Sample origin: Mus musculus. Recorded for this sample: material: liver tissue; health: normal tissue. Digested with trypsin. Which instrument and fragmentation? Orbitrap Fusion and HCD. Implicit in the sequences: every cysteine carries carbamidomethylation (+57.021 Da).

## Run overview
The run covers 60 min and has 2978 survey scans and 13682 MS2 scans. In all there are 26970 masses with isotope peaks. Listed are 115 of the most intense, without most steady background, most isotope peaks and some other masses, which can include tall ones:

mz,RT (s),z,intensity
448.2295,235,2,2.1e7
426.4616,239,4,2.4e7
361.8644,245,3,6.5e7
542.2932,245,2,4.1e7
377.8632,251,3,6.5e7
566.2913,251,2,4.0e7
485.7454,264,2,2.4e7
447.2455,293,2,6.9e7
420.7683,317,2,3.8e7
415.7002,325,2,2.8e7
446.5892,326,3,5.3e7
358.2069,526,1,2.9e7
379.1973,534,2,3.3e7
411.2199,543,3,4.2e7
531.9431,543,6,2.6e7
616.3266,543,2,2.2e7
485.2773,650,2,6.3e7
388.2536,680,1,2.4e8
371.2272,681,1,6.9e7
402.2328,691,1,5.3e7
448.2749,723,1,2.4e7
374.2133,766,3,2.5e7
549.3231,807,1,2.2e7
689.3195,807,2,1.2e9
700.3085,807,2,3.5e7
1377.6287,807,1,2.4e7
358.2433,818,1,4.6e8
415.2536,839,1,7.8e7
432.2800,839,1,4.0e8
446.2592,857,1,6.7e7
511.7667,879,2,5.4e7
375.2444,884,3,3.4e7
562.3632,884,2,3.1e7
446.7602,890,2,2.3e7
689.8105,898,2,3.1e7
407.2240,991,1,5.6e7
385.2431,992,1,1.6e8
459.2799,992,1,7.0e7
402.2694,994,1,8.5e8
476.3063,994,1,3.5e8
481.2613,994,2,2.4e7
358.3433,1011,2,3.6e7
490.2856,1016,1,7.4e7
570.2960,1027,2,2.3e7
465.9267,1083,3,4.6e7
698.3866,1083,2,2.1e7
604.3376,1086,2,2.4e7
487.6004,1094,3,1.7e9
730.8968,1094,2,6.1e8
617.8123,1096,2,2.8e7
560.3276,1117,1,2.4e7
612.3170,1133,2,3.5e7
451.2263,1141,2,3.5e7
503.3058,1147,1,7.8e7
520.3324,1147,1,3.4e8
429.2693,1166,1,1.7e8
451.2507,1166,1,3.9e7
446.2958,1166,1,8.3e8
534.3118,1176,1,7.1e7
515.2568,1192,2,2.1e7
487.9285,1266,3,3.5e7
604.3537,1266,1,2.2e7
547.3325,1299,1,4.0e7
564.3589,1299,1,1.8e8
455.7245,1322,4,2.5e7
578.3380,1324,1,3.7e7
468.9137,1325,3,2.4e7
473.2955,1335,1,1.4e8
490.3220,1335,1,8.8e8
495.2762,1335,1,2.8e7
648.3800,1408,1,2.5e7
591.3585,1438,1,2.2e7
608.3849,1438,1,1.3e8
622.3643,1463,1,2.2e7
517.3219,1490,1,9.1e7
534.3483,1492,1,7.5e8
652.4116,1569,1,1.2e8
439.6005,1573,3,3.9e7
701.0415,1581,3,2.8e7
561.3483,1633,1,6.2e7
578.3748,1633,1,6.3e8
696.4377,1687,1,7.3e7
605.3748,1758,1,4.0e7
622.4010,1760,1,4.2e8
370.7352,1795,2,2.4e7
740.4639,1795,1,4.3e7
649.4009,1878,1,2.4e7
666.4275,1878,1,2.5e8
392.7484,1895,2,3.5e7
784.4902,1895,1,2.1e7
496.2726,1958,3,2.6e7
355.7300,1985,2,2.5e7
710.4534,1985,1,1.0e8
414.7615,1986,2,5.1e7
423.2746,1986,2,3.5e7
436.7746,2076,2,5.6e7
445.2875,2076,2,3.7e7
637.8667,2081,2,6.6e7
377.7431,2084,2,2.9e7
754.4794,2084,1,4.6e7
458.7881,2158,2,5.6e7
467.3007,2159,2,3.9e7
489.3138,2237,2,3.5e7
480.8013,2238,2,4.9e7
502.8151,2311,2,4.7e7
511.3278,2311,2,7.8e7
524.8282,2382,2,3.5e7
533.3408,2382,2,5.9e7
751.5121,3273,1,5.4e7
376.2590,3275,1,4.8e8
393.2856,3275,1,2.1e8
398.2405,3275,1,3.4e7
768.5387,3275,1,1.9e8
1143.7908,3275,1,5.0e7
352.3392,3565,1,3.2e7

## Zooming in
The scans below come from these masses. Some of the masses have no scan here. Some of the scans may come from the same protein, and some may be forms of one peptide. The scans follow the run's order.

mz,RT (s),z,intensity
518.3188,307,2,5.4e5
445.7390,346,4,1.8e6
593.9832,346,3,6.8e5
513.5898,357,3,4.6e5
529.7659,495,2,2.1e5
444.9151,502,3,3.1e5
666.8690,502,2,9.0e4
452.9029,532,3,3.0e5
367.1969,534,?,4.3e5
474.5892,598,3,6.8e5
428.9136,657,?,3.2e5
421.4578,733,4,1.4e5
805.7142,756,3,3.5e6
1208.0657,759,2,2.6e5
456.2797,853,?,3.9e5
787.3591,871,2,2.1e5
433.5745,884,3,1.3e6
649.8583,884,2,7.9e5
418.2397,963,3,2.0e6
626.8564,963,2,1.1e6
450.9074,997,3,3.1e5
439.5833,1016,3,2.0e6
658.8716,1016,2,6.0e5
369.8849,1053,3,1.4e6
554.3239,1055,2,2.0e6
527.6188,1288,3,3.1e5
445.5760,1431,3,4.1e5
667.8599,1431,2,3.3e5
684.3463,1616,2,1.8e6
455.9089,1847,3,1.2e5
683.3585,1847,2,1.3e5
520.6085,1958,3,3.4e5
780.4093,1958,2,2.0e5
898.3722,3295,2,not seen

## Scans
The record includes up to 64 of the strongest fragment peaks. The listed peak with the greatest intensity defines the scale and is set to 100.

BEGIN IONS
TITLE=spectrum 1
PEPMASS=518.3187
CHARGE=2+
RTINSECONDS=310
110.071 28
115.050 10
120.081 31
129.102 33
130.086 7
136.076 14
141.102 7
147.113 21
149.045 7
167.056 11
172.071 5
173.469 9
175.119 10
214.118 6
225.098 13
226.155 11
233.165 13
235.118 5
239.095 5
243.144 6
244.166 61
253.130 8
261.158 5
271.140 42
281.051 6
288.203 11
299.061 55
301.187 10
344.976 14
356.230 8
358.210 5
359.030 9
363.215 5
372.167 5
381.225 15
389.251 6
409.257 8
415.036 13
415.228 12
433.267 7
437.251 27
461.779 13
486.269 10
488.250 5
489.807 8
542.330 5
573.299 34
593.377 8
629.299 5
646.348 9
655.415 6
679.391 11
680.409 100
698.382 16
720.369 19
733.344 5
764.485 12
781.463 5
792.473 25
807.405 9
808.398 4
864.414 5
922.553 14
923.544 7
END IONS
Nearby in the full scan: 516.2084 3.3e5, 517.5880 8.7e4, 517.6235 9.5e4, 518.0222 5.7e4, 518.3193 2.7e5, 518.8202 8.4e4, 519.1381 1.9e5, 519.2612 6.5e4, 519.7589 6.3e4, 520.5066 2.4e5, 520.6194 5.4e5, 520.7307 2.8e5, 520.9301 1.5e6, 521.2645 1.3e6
Peaks accounted for:
680.409,y6
244.166,y2
129.102,y1-H2O
110.071,H immonium
437.251,int. SLVH
792.473,b6
147.113,y1
381.225,y3
922.553,y7
461.779,y7^2
226.155,y2-H2O
356.230,b2
593.377,y5
130.086,y1-NH3
655.415,b5
542.330,int. K[GG]SLV
363.215,y3-H2O
Candidates, best first:
1. LK[GG]SLVHPK: 99%

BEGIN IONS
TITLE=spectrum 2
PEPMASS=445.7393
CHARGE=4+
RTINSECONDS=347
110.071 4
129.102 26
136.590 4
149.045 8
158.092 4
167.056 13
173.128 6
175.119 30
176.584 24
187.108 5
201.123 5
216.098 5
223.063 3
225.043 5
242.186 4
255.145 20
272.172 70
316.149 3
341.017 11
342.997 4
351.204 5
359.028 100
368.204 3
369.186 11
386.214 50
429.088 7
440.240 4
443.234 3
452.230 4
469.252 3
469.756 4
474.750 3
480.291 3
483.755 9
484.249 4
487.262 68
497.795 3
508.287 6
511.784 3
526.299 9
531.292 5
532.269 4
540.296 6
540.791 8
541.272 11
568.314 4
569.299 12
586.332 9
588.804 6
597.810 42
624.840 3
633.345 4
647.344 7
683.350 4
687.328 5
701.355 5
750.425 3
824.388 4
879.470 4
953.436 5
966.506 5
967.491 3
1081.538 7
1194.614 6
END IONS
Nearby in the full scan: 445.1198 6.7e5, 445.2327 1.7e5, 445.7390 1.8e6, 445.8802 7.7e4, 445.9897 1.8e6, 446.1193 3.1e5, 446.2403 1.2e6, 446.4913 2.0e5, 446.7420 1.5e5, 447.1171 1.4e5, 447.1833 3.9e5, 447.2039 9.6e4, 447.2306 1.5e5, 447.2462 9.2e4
Peaks accounted for:
272.172,y2
487.262,y4
386.214,y3
597.810,b9^2
175.119,y1
255.145,y2-NH3
569.299,y5-NH3
369.186,y3-NH3
483.755,b7^2
586.332,y5
647.344,b10^2
540.296,b8^2
1194.614,b9
508.287,b4
173.128,int. SL-CO
588.804,b9-H2O^2
966.506,b7
701.355,y6
216.098,int. TN
201.123,int. SL
531.292,b8-H2O^2
879.470,b6
440.240,b6^2
683.350,y6-H2O
110.071,H immonium
136.590,y2^2
242.186,b2
158.092,y1-NH3
316.149,int. SLD
474.750,b7-H2O^2
750.425,b5
469.252,y4-H2O
368.204,y3-H2O
480.291,a4
Candidates, best first:
1. IKEHK[GG]ESLDVTNPR: 95%

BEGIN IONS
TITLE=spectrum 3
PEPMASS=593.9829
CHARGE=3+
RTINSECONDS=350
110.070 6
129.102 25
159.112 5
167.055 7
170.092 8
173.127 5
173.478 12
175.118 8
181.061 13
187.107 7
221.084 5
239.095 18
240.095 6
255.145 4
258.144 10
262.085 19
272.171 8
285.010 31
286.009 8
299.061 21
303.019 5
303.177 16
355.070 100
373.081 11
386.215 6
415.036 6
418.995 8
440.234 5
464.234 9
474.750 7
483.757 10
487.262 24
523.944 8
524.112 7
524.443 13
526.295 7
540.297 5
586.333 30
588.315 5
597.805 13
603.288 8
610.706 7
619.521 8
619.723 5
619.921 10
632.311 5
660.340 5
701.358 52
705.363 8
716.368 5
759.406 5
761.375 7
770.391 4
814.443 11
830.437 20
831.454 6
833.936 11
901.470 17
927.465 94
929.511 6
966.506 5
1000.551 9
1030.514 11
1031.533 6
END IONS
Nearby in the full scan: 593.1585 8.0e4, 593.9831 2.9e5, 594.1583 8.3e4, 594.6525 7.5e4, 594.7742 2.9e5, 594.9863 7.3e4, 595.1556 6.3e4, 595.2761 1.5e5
Same neutral mass as scan 2, at another charge and at about the same time. Recurring here: that scan's b8^2, b9^2, y1, y2, y3, y4, y5 and y6.
Peaks accounted for:
701.358,y6
586.333,y5
487.262,y4
901.470,y8
597.805,b9^2
814.443,y7
833.936,y13^2
1030.514,y9
483.757,b7^2
705.363,y11^2
272.171,y2
175.118,y1
474.750,b7-H2O^2
761.375,y12-NH3^2
110.070,H immonium
386.215,y3
540.297,b8^2
588.315,parent-NH3^3
440.234,b6^2
966.506,b7
255.145,y2-NH3
Candidates, best first:
1. IKEHK[GG]ESLDVTNPR: 90%
2. IK[GG]EHKESLDVTNPR: 10%

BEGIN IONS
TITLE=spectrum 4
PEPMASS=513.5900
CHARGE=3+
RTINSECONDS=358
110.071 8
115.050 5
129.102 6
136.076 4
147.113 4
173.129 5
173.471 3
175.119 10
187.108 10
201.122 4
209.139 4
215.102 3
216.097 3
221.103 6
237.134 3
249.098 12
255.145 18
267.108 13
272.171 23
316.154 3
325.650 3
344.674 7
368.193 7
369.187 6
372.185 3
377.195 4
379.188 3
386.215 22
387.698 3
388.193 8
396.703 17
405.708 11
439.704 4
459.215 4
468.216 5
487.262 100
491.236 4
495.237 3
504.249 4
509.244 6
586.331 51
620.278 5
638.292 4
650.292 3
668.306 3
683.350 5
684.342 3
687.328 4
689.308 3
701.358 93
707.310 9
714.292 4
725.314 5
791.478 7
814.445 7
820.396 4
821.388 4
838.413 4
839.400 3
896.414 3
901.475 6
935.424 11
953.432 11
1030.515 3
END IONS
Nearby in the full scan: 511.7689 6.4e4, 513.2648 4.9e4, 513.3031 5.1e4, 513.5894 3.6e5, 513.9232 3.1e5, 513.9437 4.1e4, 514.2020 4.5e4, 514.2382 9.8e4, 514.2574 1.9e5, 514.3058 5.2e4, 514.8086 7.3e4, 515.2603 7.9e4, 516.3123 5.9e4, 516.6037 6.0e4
Relative to scan 3, this peptide measures about 241.18 Da lighter. Shared peaks include scan 3's y2, y3, y4, y5, y6, y7, y8 and y9.
Peaks accounted for:
487.262,y4
701.358,y6
586.331,y5
272.171,y2
386.215,y3
255.145,y2-NH3
267.108,b2
249.098,b2-H2O
935.424,b7-H2O
953.432,b7
187.108,int. DV-CO
175.119,y1
707.310,b5-H2O
110.071,H immonium
814.445,y7
901.475,y8
509.244,b3
369.187,y3-NH3
173.129,int. SL-CO
620.278,b4-H2O
468.216,b7-H2O^2
683.350,y6-H2O
820.396,b6-H2O
491.236,b3-H2O
638.292,b4
838.413,b6
201.122,int. SL
215.102,int. DV
216.097,int. TN
372.185,int. K[GG]E
1030.515,y9
Candidates, best first:
1. EHK[GG]ESLDVTNPR: 99%

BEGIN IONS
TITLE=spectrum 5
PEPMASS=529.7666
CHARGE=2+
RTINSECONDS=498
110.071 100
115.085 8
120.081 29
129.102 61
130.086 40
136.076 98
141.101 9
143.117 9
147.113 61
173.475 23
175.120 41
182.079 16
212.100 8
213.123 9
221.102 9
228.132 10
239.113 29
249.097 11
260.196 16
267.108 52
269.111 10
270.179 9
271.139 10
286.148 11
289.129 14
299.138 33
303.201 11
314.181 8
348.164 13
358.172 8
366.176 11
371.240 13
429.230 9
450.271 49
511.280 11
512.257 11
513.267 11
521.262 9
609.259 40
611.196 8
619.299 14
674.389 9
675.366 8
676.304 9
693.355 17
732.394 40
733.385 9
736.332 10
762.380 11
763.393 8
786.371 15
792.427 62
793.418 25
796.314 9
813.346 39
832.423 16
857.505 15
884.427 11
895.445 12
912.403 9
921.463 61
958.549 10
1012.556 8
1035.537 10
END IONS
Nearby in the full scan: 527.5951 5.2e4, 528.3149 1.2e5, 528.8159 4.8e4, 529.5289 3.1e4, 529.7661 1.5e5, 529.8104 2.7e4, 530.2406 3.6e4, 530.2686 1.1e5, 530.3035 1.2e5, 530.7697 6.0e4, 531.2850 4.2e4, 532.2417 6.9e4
Peaks accounted for:
110.071,H immonium
792.427,y7
129.102,y1-H2O
921.463,y8
147.113,y1
267.108,b2
450.271,y4
130.086,y1-NH3
609.259,b5
813.346,b7
120.081,F immonium
239.113,a2
693.355,y6
348.164,b3-H2O
884.427,a8
249.097,b2-H2O
303.201,y3
366.176,b3
228.132,int. VQ
912.403,b8
796.314,b7-NH3
Candidates, best first:
1. HEVQDFGVK: 99%

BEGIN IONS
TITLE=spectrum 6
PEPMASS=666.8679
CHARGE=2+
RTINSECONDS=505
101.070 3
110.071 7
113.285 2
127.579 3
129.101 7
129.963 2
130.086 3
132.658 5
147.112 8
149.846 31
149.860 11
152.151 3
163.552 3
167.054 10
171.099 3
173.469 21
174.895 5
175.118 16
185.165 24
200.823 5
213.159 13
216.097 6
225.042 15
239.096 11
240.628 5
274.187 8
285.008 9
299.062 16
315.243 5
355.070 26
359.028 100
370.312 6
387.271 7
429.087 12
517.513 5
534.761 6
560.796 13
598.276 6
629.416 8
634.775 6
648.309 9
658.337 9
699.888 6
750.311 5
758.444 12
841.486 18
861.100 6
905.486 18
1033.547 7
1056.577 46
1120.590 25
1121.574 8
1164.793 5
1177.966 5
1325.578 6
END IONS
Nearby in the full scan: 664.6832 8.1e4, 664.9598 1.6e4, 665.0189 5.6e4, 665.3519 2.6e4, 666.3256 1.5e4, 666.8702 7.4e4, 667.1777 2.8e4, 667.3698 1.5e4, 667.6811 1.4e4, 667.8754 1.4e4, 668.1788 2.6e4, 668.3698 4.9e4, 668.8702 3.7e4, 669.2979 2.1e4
Peaks accounted for:
1056.577,y8-CH4SO
1120.590,y8
185.165,a2
841.486,y6-CH4SO
905.486,y6
175.118,y1
213.159,b2
560.796,y8^2
758.444,y5
274.187,y2
629.416,y4
1033.547,y7
387.271,y3
101.070,Q immonium
Candidates, best first:
1. VLSQM[Oxidation]EK[GG]IVR: 99%

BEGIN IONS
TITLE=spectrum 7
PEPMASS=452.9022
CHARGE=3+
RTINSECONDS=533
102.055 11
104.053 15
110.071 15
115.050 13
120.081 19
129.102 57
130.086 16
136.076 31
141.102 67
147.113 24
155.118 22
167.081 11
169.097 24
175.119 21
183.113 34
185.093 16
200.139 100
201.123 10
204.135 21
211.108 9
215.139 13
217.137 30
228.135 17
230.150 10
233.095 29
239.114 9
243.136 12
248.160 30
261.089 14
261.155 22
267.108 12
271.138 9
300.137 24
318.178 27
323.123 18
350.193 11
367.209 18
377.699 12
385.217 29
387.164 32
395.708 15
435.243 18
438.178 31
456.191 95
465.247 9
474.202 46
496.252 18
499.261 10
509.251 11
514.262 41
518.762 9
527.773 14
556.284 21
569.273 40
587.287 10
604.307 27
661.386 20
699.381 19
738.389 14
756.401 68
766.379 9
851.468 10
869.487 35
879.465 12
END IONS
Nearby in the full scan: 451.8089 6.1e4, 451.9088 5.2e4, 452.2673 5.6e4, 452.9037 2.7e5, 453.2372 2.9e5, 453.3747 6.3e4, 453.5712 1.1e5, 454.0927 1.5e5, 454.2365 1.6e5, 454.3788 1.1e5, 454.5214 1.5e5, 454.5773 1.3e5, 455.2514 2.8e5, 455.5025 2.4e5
Peaks accounted for:
200.139,a2
756.401,y5
129.102,y1-H2O
514.262,y4
869.487,y6
248.160,y2
385.217,y3
147.113,y1
556.284,y8-H2O^2
367.209,y3-H2O
496.252,y4-H2O
435.243,y6^2
228.135,b2
130.086,y1-NH3
110.071,H immonium
104.053,M immonium
738.389,y5-H2O
509.251,int. K[GG]EH
102.055,E immonium
230.150,y2-H2O
851.468,y6-H2O
211.108,b2-NH3
Candidates, best first:
1. NLEMIK[GG]EHTK: 99%

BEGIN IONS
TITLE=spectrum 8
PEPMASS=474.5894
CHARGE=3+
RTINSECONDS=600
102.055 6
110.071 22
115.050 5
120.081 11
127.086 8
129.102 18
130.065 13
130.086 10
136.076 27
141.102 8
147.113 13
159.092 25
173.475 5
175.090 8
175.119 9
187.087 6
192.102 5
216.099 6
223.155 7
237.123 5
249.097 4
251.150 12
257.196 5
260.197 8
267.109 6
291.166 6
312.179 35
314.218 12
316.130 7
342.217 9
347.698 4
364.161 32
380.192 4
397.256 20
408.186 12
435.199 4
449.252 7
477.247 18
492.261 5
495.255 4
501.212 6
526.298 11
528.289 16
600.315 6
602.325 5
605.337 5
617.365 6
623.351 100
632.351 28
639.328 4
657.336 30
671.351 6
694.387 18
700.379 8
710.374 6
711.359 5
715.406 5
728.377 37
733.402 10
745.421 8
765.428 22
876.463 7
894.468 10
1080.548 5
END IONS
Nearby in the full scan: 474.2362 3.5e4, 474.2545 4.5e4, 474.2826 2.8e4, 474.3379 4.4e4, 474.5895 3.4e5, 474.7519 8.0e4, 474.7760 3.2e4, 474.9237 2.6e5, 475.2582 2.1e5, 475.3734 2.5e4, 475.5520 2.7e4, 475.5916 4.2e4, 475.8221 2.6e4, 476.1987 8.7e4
Peaks accounted for:
623.351,y5
728.377,b5
312.179,y5^2
364.161,int. PEH
657.336,b4
159.092,W immonium
110.071,H immonium
765.428,y7
397.256,y3
694.387,y6
477.247,int. PEHI
129.102,y1-H2O
528.289,b3
147.113,y1
314.218,a2
251.150,int. HI
526.298,y4
130.086,y1-NH3
894.468,y8
342.217,b2
260.197,y2
700.379,a5
223.155,int. HI-CO
876.463,y8-H2O
316.130,int. WE
267.109,int. EH
102.055,E immonium
1080.548,y9
605.337,y5-H2O
380.192,int. EHI
639.328,b4-H2O
249.097,int. EH-H2O
435.199,int. APEH
347.698,y6^2
Candidates, best first:
1. K[GG]VWEAAPEHIK: 99%

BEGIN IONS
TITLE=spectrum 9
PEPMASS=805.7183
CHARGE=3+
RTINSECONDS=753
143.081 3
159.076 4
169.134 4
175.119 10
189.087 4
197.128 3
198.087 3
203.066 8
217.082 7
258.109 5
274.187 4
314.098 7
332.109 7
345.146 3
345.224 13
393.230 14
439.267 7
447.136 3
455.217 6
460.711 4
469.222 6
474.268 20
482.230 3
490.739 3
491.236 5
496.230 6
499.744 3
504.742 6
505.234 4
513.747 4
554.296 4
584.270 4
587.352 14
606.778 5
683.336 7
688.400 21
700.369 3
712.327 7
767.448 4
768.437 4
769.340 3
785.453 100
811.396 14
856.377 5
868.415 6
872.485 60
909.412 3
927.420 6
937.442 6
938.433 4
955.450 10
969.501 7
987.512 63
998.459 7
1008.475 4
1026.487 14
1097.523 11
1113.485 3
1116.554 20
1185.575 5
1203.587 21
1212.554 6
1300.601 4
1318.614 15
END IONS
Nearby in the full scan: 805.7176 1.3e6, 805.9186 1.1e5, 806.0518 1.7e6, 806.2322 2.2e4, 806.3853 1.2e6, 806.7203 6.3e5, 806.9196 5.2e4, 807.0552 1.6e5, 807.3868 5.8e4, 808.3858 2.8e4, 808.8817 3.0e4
Peaks accounted for:
785.453,y7
987.512,y9
872.485,y8
688.400,y6
1203.587,y11
474.268,y4
1116.554,y10
1318.614,y12
1026.487,b9
393.230,y7^2
587.352,y5
811.396,b6
345.224,y3
1097.523,b10
175.119,y1
955.450,b8
203.066,int. DS
969.501,y9-H2O
332.109,int. DSE
314.098,int. DSE-H2O
712.327,int. PK[GG]DEQ
439.267,b3
217.082,int. SE
683.336,b5
504.742,b9-H2O^2
1212.554,b11
469.222,b8-H2O^2
868.415,b7
937.442,b8-H2O
258.109,int. EQ
1185.575,y11-H2O
606.778,b11^2
1008.475,b9-H2O
554.296,b4
1300.601,y12-H2O
584.270,int. PK[GG]DE
274.187,y2
189.087,int. SE-CO
513.747,b9^2
169.134,a2
767.448,y7-H2O
159.076,int. SA
505.234,b9-NH3^2
197.128,b2
447.136,int. DSED
143.081,int. AA
Candidates, best first:
1. VPK[GG]DEQGSAADSEDSPTIEAVR: 90%

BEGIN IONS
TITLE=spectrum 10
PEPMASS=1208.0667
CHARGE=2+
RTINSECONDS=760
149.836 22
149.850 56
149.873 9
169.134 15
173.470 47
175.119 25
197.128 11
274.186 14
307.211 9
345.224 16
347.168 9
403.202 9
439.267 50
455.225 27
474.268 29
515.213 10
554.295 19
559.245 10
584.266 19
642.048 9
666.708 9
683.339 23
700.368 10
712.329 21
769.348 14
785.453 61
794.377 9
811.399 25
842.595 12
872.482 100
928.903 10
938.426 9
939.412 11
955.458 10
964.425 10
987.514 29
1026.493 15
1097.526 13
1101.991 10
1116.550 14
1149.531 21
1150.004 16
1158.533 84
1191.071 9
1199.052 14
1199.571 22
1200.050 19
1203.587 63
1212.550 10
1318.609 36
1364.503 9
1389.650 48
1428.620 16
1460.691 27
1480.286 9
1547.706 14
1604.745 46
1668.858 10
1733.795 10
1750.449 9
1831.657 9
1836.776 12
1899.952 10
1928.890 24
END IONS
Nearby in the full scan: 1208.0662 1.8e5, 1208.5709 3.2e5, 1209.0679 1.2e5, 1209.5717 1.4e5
The same neutral mass as scan 9, at another charge and at about the same time. The peaks in common include that scan's y3, y4, y7, y8, y9, y10, y11 and y12.
Peaks accounted for:
872.482,y8
1158.533,y21^2
1203.587,y11
785.453,y7
439.267,b3
1389.650,y13
1604.745,y16
1318.609,y12
474.268,y4
987.514,y9
1460.691,y14
455.225,int. PK[GG]D
811.399,b6
175.119,y1
683.339,b5
1199.571,parent-NH3^2
712.329,int. PK[GG]DEQ
1149.531,y21-H2O^2
554.295,b4
584.266,int. PK[GG]DE
1150.004,y21-NH3^2
1428.620,b13
345.224,y3
169.134,a2
1026.493,b9
1547.706,y15
1199.052,parent-H2O^2
274.186,y2
769.348,int. PK[GG]DEQG
1116.550,y10
1097.526,b10
197.128,b2
955.458,b8
1212.550,b11
938.426,b8-NH3
794.377,b6-NH3
Candidates, best first:
1. VPK[GG]DEQGSAADSEDSPTIEAVR: 99%

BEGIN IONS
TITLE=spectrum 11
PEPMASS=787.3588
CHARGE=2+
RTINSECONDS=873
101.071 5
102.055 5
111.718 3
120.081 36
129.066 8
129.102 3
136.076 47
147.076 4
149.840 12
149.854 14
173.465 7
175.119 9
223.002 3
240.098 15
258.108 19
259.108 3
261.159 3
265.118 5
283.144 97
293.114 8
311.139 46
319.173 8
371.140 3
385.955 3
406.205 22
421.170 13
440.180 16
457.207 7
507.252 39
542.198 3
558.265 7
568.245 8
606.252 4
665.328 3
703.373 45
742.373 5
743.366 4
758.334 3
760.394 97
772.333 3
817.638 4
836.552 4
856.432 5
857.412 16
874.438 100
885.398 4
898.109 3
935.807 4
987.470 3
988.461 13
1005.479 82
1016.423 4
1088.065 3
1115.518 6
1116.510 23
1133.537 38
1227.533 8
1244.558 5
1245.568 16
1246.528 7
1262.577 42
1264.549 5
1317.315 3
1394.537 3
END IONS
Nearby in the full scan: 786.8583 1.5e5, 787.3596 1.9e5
Peaks accounted for: none
Candidates, best first: unassigned

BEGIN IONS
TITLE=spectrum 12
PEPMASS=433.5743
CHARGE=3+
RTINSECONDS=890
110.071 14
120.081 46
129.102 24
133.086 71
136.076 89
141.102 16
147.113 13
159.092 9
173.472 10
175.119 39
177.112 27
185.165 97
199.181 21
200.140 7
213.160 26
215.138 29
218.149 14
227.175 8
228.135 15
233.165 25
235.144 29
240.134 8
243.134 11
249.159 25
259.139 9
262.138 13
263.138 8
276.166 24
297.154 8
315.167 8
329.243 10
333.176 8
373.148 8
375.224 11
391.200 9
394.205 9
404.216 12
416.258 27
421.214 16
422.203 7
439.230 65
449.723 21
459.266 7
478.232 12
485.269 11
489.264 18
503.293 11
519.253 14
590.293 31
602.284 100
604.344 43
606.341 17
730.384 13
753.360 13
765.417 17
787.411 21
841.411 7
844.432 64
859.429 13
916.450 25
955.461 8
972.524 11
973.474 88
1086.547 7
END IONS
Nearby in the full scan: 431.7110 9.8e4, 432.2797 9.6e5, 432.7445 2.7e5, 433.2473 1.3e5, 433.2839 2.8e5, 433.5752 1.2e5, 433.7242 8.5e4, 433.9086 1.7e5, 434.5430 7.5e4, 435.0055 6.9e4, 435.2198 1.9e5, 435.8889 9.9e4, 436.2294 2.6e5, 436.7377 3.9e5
Peaks accounted for:
185.165,a2
136.076,Y immonium
973.474,y6
439.230,y3
844.432,y5
175.119,y1
215.138,int. IE-CO
213.160,b2
276.166,y2
199.181,int. II-CO
478.232,y6-H2O^2
243.134,int. IE
485.269,int. IEK[GG]
259.139,y2-NH3
955.461,y6-H2O
227.175,int. II
422.203,y3-NH3
Candidates, best first:
1. VIIEK[GG]YYTR: 99%

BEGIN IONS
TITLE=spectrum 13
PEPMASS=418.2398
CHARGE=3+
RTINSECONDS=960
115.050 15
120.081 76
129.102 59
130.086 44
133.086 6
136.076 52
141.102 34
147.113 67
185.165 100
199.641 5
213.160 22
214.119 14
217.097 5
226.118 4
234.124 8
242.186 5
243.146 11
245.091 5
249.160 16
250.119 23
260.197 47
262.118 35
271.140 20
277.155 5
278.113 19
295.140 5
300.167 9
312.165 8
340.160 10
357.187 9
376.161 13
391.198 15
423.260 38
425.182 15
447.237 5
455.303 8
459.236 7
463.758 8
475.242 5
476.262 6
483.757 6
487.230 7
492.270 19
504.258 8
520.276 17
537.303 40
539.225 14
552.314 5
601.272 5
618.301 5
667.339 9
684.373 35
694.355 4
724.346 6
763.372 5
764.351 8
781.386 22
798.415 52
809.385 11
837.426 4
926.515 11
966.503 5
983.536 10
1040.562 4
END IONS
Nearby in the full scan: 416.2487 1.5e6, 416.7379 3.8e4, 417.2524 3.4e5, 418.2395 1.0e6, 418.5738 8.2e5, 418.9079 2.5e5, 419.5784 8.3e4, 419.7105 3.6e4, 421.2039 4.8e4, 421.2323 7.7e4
Peaks accounted for:
185.165,a2
120.081,F immonium
147.113,y1
129.102,y1-H2O
136.076,Y immonium
798.415,y6
260.197,y2
130.086,y1-NH3
537.303,y4
423.260,y3
262.118,int. NF
684.373,y5
250.119,int. NY-CO
781.386,y6-NH3
213.160,b2
278.113,int. NY
520.276,y4-NH3
249.160,int. YL-CO
425.182,int. FNY
391.198,y6-NH3^2
539.225,int. NFNY
376.161,int. NFN
357.187,int. K[GG]N
667.339,y5-NH3
234.124,int. NF-CO
504.258,int. K[GG]NF
242.186,y2-H2O
277.155,int. YL
552.314,b4-NH3
618.301,int. K[GG]NFN
1040.562,y7
Candidates, best first:
1. IVK[GG]NFNYLK: 99%

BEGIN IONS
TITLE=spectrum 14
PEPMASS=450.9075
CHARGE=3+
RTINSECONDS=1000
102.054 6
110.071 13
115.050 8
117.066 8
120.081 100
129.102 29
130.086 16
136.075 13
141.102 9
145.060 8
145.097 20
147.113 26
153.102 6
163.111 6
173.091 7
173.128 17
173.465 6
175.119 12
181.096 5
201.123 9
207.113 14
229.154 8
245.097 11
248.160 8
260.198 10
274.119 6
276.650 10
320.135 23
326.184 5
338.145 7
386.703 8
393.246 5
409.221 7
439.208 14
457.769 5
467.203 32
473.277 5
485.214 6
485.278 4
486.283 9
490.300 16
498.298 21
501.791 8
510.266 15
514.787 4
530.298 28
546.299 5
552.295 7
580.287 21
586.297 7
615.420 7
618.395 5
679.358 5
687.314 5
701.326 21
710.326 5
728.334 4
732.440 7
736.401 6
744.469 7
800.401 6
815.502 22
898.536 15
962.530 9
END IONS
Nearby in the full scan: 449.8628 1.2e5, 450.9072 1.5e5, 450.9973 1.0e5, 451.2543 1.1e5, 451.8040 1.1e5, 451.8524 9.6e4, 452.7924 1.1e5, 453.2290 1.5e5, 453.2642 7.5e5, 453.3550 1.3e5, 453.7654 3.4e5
Peaks accounted for:
120.081,F immonium
129.102,y1-H2O
530.298,y8^2
147.113,y1
815.502,y6
498.298,y8-CH4SO^2
130.086,y1-NH3
898.536,y7-CH4SO
260.198,y2
962.530,y7
117.066,a2
145.060,b2
744.469,y5
615.420,y4
274.119,b3-H2O
800.401,int. PM[Oxidation]AEK[GG]I
102.054,E immonium
687.314,int. PM[Oxidation]AEK[GG]
Candidates, best first:
1. GSFPM[Oxidation]AEK[GG]IIK: 99%

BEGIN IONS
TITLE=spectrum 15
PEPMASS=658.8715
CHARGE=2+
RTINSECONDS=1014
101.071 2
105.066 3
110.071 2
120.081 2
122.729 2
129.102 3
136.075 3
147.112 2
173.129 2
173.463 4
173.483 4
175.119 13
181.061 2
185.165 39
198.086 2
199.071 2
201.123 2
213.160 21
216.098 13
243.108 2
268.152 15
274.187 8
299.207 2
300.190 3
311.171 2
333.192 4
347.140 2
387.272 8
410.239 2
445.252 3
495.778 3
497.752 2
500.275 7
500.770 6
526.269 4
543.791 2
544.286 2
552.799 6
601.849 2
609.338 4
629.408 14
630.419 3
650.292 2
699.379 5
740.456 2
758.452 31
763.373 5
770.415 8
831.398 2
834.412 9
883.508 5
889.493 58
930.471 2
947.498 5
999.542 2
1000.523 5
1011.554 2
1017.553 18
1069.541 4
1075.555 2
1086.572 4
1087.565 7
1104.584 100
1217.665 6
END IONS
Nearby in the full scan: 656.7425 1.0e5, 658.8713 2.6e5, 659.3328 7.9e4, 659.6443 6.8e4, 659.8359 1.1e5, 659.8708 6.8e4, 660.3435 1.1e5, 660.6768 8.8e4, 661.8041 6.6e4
Compared with scan 6, this peptide measures about 15.99 Da lighter. Shared peaks include that scan's b2, y1, y2, y3, y4 and y5. Shifted by that mass, divided by the ion's charge: scan 6's y6 to 889.493, y7 to 1017.553, y8 to 1104.584, y8^2 to 552.799.
Peaks accounted for:
1104.584,y8
889.493,y6
185.165,a2
758.452,y5
213.160,b2
1017.553,y7
629.408,y4
216.098,int. SQ
175.119,y1
274.187,y2
387.272,y3
500.275,y7-H2O^2
1087.565,y8-NH3
1217.665,y9
552.799,y8^2
500.770,y7-NH3^2
1000.523,y7-NH3
1086.572,y8-H2O
609.338,y9^2
300.190,b3
445.252,y6^2
201.123,int. LS
930.471,b7
101.071,Q immonium
999.542,y7-H2O
198.086,int. SQ-H2O
347.140,int. SQM
173.129,int. LS-CO
543.791,y8-H2O^2
544.286,y8-NH3^2
410.239,b4-H2O
Candidates, best first:
1. VLSQMEK[GG]IVR: 99%

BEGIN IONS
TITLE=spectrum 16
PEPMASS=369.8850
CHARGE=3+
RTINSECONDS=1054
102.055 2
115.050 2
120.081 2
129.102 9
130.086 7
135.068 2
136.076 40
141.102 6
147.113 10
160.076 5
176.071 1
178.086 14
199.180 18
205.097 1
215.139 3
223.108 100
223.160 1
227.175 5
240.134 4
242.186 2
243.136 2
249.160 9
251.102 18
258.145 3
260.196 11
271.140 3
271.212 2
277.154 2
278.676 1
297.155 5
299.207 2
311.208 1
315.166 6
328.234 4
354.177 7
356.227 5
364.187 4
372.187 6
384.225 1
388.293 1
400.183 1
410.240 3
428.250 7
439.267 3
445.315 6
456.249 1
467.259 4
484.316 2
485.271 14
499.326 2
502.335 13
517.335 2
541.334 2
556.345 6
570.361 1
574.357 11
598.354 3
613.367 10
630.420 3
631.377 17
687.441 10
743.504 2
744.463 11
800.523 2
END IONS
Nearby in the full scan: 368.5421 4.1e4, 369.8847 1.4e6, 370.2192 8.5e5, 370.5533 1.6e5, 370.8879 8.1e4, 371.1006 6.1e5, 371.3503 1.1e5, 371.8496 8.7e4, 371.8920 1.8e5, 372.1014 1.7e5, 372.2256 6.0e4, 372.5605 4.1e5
Peaks accounted for:
223.108,a2
136.076,Y immonium
251.102,b2
199.180,int. LL-CO
631.377,y4
485.271,int. LEK[GG]
502.335,y3
744.463,y5
260.196,y2
147.113,y1
613.367,y4-H2O
129.102,y1-H2O
249.160,int. YL-CO
354.177,int. EK[GG]-H2O
130.086,y1-NH3
372.187,int. EK[GG]
227.175,int. LL
356.227,int. K[GG]I
328.234,int. K[GG]I-CO
467.259,int. LEK[GG]-H2O
364.187,b3
215.139,int. LE-CO
598.354,int. LLEK[GG]
277.154,int. YL
243.136,int. LE
242.186,y2-H2O
102.055,E immonium
Candidates, best first:
1. SYLLEK[GG]IK: 99%

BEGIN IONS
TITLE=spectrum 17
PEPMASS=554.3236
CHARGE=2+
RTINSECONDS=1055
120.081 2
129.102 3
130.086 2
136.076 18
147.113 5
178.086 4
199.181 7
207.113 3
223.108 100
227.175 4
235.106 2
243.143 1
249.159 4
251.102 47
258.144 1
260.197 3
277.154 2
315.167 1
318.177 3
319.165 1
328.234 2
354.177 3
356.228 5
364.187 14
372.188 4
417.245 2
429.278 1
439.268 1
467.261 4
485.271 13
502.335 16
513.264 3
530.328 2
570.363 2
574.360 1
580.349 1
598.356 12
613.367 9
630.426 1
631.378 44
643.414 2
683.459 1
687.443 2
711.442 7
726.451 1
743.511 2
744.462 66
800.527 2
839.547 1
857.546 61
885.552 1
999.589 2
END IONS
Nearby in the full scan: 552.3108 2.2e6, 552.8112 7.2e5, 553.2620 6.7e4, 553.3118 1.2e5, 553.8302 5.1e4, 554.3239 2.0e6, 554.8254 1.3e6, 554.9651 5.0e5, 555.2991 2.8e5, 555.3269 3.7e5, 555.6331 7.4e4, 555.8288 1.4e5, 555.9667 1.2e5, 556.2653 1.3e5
The same neutral mass as scan 16, at another charge and at about the same time. Shared peaks include scan 16's b2, b3, y1, y2, y3, y4 and y5.
Peaks accounted for:
223.108,a2
744.462,y5
857.546,y6
251.102,b2
631.378,y4
136.076,Y immonium
502.335,y3
364.187,b3
485.271,int. LEK[GG]
598.356,int. LLEK[GG]
613.367,y4-H2O
199.181,int. LL-CO
147.113,y1
356.228,int. K[GG]I
467.261,int. LEK[GG]-H2O
227.175,int. LL
372.188,int. EK[GG]
249.159,int. YL-CO
260.197,y2
129.102,y1-H2O
354.177,int. EK[GG]-H2O
130.086,y1-NH3
277.154,int. YL
328.234,int. K[GG]I-CO
726.451,y5-H2O
429.278,y6^2
Candidates, best first:
1. SYLLEK[GG]IK: 99%

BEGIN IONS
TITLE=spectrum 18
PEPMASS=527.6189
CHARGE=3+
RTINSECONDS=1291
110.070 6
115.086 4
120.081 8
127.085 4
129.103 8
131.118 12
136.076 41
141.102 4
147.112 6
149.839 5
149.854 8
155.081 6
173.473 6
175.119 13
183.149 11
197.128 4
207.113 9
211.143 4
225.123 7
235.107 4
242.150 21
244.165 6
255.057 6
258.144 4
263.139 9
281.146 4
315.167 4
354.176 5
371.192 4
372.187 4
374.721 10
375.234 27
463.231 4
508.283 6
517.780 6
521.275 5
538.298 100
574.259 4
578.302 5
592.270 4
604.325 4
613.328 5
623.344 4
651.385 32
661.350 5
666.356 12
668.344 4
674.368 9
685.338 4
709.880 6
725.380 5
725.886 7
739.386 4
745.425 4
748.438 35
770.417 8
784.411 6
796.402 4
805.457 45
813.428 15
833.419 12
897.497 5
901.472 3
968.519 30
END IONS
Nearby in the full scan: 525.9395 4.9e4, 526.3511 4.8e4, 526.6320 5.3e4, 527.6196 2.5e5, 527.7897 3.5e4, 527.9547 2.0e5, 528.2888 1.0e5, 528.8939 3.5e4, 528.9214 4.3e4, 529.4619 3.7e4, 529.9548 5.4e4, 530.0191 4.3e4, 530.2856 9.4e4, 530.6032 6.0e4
Peaks accounted for:
538.298,y4
805.457,y7
136.076,Y immonium
748.438,y6
651.385,y5
968.519,y8
375.234,y3
242.150,b2
175.119,y1
833.419,b6
183.149,int. PI-CO
374.721,y6^2
725.886,y11-H2O^2 M+1
225.123,b2-NH3
155.081,int. GP
354.176,int. EK[GG]-H2O
725.380,y11-H2O^2
521.275,y4-NH3
613.328,b4
661.350,y10-H2O^2
463.231,int. K[GG]YG
211.143,int. PI
371.192,b3
592.270,int. EK[GG]YG
372.187,int. EK[GG]
127.085,int. GP-CO
Candidates, best first:
1. LQEK[GG]YGPIYSLR: 99%

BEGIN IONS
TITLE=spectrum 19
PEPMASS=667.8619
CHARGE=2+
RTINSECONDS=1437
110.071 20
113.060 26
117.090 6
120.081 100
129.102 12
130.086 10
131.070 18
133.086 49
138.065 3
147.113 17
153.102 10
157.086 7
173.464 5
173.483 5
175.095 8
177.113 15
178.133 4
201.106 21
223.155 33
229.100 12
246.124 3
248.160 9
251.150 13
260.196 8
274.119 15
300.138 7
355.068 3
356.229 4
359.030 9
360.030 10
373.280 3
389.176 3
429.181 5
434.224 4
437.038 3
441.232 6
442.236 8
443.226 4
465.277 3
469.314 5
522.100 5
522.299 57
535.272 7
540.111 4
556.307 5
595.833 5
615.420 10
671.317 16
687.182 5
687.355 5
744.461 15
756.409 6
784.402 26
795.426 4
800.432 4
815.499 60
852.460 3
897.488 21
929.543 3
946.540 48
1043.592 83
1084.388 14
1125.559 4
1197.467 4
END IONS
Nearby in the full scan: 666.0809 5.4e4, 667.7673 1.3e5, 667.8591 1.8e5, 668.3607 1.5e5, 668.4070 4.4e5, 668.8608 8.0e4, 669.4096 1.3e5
Compared with scan 14, this peptide measures about 15.99 Da lighter. Recurring here: that scan's y1, y2, y4, y5 and y6. Moved by the same mass, divided by the ion's charge: that scan's y7 to 946.540, y8^2 to 522.299.
Peaks accounted for:
120.081,F immonium
1043.592,y8
815.499,y6
522.299,y8^2
946.540,y7
784.402,int. PMAEK[GG]I
201.106,int. PM-CO
147.113,y1
671.317,int. PMAEK[GG]
274.119,b3-H2O
744.461,y5
129.102,y1-H2O
229.100,int. PM
615.420,y4
130.086,y1-NH3
260.196,y2
300.138,int. PMA
469.314,int. K[GG]II
556.307,int. AEK[GG]I
595.833,y9^2
429.181,int. PMAE
356.229,int. K[GG]I
443.226,int. AEK[GG]
373.280,y3
Candidates, best first:
1. GSFPMAEK[GG]IIK: 99%

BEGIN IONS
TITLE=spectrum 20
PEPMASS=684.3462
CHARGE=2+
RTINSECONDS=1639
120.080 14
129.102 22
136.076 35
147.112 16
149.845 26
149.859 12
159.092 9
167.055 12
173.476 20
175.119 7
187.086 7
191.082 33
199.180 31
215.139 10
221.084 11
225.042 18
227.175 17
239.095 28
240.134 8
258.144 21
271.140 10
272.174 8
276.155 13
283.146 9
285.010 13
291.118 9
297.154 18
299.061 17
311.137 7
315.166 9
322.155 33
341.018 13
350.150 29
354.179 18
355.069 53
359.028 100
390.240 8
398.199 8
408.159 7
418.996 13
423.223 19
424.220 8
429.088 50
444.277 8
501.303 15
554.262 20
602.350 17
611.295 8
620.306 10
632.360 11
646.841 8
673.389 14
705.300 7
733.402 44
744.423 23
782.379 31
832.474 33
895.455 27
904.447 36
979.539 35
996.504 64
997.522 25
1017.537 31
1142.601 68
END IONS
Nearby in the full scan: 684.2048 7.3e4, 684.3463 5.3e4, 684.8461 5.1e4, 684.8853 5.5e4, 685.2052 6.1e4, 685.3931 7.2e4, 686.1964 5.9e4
Peaks accounted for:
996.504,y8
782.379,y6
895.455,y7
129.102,y1-H2O
258.144,y2-H2O
554.262,y4
423.223,y3
354.179,b2-H2O
147.112,y1
120.080,F immonium
276.155,y2
611.295,b9^2
Candidates, best first:
1. EK[GG]TLVEMFEK: 98%
Probably mixed in: YWLCAATGPSIK/2 at m/z 683.85, with b2 350.150, y4 444.277, y5 501.303, y6 602.350, y7 673.389, y8 744.423, y9 904.447, y10 1017.537

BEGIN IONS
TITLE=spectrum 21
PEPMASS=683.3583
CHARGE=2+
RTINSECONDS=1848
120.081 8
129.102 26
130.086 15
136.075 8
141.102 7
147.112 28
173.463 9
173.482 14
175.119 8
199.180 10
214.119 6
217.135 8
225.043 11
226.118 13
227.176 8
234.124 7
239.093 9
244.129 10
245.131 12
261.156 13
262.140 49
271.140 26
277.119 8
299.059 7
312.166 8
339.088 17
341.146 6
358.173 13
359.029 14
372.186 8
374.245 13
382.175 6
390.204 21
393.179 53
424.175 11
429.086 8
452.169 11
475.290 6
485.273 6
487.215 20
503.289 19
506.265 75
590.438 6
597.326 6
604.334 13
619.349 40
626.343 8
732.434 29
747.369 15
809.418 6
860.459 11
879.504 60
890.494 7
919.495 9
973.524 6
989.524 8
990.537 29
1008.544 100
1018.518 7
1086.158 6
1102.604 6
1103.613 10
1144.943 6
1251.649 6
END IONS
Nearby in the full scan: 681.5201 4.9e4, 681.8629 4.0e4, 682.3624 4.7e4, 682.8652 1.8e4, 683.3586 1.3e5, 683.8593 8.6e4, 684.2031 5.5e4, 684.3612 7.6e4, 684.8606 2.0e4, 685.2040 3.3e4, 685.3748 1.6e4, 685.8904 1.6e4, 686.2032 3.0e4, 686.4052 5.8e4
Peaks accounted for:
1008.544,y8
506.265,y4
879.504,y7
393.179,y3
262.140,y2
619.349,y5
990.537,y8-H2O
732.434,y6
147.112,y1
129.102,y1-H2O
390.204,int. EFL
487.215,b3
503.289,int. EFLI
130.086,y1-NH3
747.369,b5
358.173,b2
374.245,int. FLI
245.131,int. LM
860.459,b6
199.180,int. LI-CO
244.129,y2-H2O
217.135,int. LM-CO
120.081,F immonium
227.176,int. LI
277.119,int. EF
372.186,int. K[GG]E
341.146,b2-NH3
Candidates, best first:
1. DK[GG]EFLILMDK: 99%

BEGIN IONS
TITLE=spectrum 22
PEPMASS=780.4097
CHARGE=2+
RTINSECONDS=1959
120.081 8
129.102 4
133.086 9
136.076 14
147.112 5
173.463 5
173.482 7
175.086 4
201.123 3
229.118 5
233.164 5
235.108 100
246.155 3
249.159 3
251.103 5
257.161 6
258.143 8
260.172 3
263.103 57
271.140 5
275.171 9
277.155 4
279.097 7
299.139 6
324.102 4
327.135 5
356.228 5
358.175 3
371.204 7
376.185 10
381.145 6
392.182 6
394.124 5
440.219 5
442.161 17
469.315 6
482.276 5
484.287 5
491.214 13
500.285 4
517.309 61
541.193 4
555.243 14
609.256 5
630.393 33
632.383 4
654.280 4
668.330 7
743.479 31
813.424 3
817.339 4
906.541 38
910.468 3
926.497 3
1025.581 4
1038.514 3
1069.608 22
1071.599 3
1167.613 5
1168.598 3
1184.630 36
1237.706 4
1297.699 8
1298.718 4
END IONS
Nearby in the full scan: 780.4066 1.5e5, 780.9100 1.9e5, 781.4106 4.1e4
Peaks accounted for:
235.108,a2
517.309,y3
263.103,b2
906.541,y6
1184.630,y8
630.393,y4
743.479,y5
1069.608,y7
442.161,int. DYY
136.076,Y immonium
555.243,int. IDYY
491.214,b4
376.185,b3
275.171,y2
120.081,F immonium
258.143,y2-NH3
279.097,int. DY
371.204,int. K[GG]Q
392.182,int. IDY
257.161,y2-H2O
469.315,int. LIK[GG]
299.139,int. YY-CO
440.219,int. YYL
251.103,int. DY-CO
229.118,int. ID
327.135,int. YY
484.287,int. IK[GG]Q
1167.613,y8-NH3
356.228,int. IK[GG]
147.112,y1
817.339,b6
129.102,y1-H2O
277.155,int. YL
500.285,y3-NH3
654.280,b5
201.123,int. ID-CO
358.175,b3-H2O
249.159,int. YL-CO
Candidates, best first:
1. DFIDYYLIK[GG]QK: 99%

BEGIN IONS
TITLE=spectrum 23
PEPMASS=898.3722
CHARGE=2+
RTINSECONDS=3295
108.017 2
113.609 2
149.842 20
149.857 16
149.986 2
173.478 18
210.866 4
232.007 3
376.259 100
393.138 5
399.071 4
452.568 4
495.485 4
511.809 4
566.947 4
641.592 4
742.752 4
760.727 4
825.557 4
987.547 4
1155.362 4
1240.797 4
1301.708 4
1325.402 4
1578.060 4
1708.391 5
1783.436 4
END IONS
Peaks accounted for: none
Candidates, best first: unknown

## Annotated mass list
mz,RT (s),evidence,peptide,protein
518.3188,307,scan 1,LK[GG]SLVHPK,Cyp2c29 (or a close relative)
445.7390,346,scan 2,IKEHK[GG]ESLDVTNPR,Cyp2c29
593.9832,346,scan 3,IKEHK[GG]ESLDVTNPR (site uncertain),Cyp2c29
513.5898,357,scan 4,EHK[GG]ESLDVTNPR,Cyp2c29
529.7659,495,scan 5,HEVQDFGVK,Hsd17b6
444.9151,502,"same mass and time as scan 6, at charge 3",VLSQM[Oxidation]EK[GG]IVR,Got1
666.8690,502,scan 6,VLSQM[Oxidation]EK[GG]IVR,Got1
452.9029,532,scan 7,NLEMIK[GG]EHTK,Cyp17a1
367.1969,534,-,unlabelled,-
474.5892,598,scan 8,K[GG]VWEAAPEHIK,Hsd17b6
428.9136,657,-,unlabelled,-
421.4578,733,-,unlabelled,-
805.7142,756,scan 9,VPK[GG]DEQGSAADSEDSPTIEAVR,Alad
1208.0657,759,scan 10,VPK[GG]DEQGSAADSEDSPTIEAVR,Alad
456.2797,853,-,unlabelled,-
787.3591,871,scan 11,unlabelled,-
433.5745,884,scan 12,VIIEK[GG]YYTR,Rps17
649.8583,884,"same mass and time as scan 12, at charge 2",VIIEK[GG]YYTR,Rps17
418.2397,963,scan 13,IVK[GG]NFNYLK,Cyp2c29
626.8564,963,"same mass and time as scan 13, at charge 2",IVK[GG]NFNYLK,Cyp2c29
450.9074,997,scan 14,GSFPM[Oxidation]AEK[GG]IIK,Cyp2c29
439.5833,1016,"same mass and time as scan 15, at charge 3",VLSQMEK[GG]IVR,Got1
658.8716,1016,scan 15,VLSQMEK[GG]IVR,Got1
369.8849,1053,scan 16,SYLLEK[GG]IK,Cyp2c29 (or a close relative)
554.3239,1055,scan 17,SYLLEK[GG]IK,Cyp2c29 (or a close relative)
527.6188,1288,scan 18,LQEK[GG]YGPIYSLR,Cyp17a1
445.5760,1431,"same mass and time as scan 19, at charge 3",GSFPMAEK[GG]IIK,Cyp2c29
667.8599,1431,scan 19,GSFPMAEK[GG]IIK,Cyp2c29
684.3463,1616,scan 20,EK[GG]TLVEMFEK,Cyp17a1
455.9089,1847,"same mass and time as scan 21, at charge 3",DK[GG]EFLILMDK,Cyp2c29
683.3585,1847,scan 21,DK[GG]EFLILMDK,Cyp2c29
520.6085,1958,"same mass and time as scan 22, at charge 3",DFIDYYLIK[GG]QK,Cyp2c29 (or a close relative)
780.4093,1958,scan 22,DFIDYYLIK[GG]QK,Cyp2c29 (or a close relative)
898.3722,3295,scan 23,unlabelled,-

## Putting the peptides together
- Scans 1, 2, 3, 4, 13, 14, 16, 17, 19, 21 and 22: 8 peptides of Cytochrome P450 2C29 (Cyp2c29, Q64458). These scans cover residues 98-108, 191-200, 233-272 and 458-465 of its 490 residues. 3 of the peptides could also come from a close relative.
- Scans 5 and 8: 2 peptides of 17-beta-hydroxysteroid dehydrogenase type 6 (Hsd17b6, Q9R092). These scans cover residues 192-200 and 225-235 of its 317 residues.
- Scans 7, 18 and 20: 3 peptides of Steroid 17-alpha-hydroxylase/17,20 lyase (Cyp17a1, P27786). These scans cover residues 56-67, 227-236 and 239-248 of its 507 residues.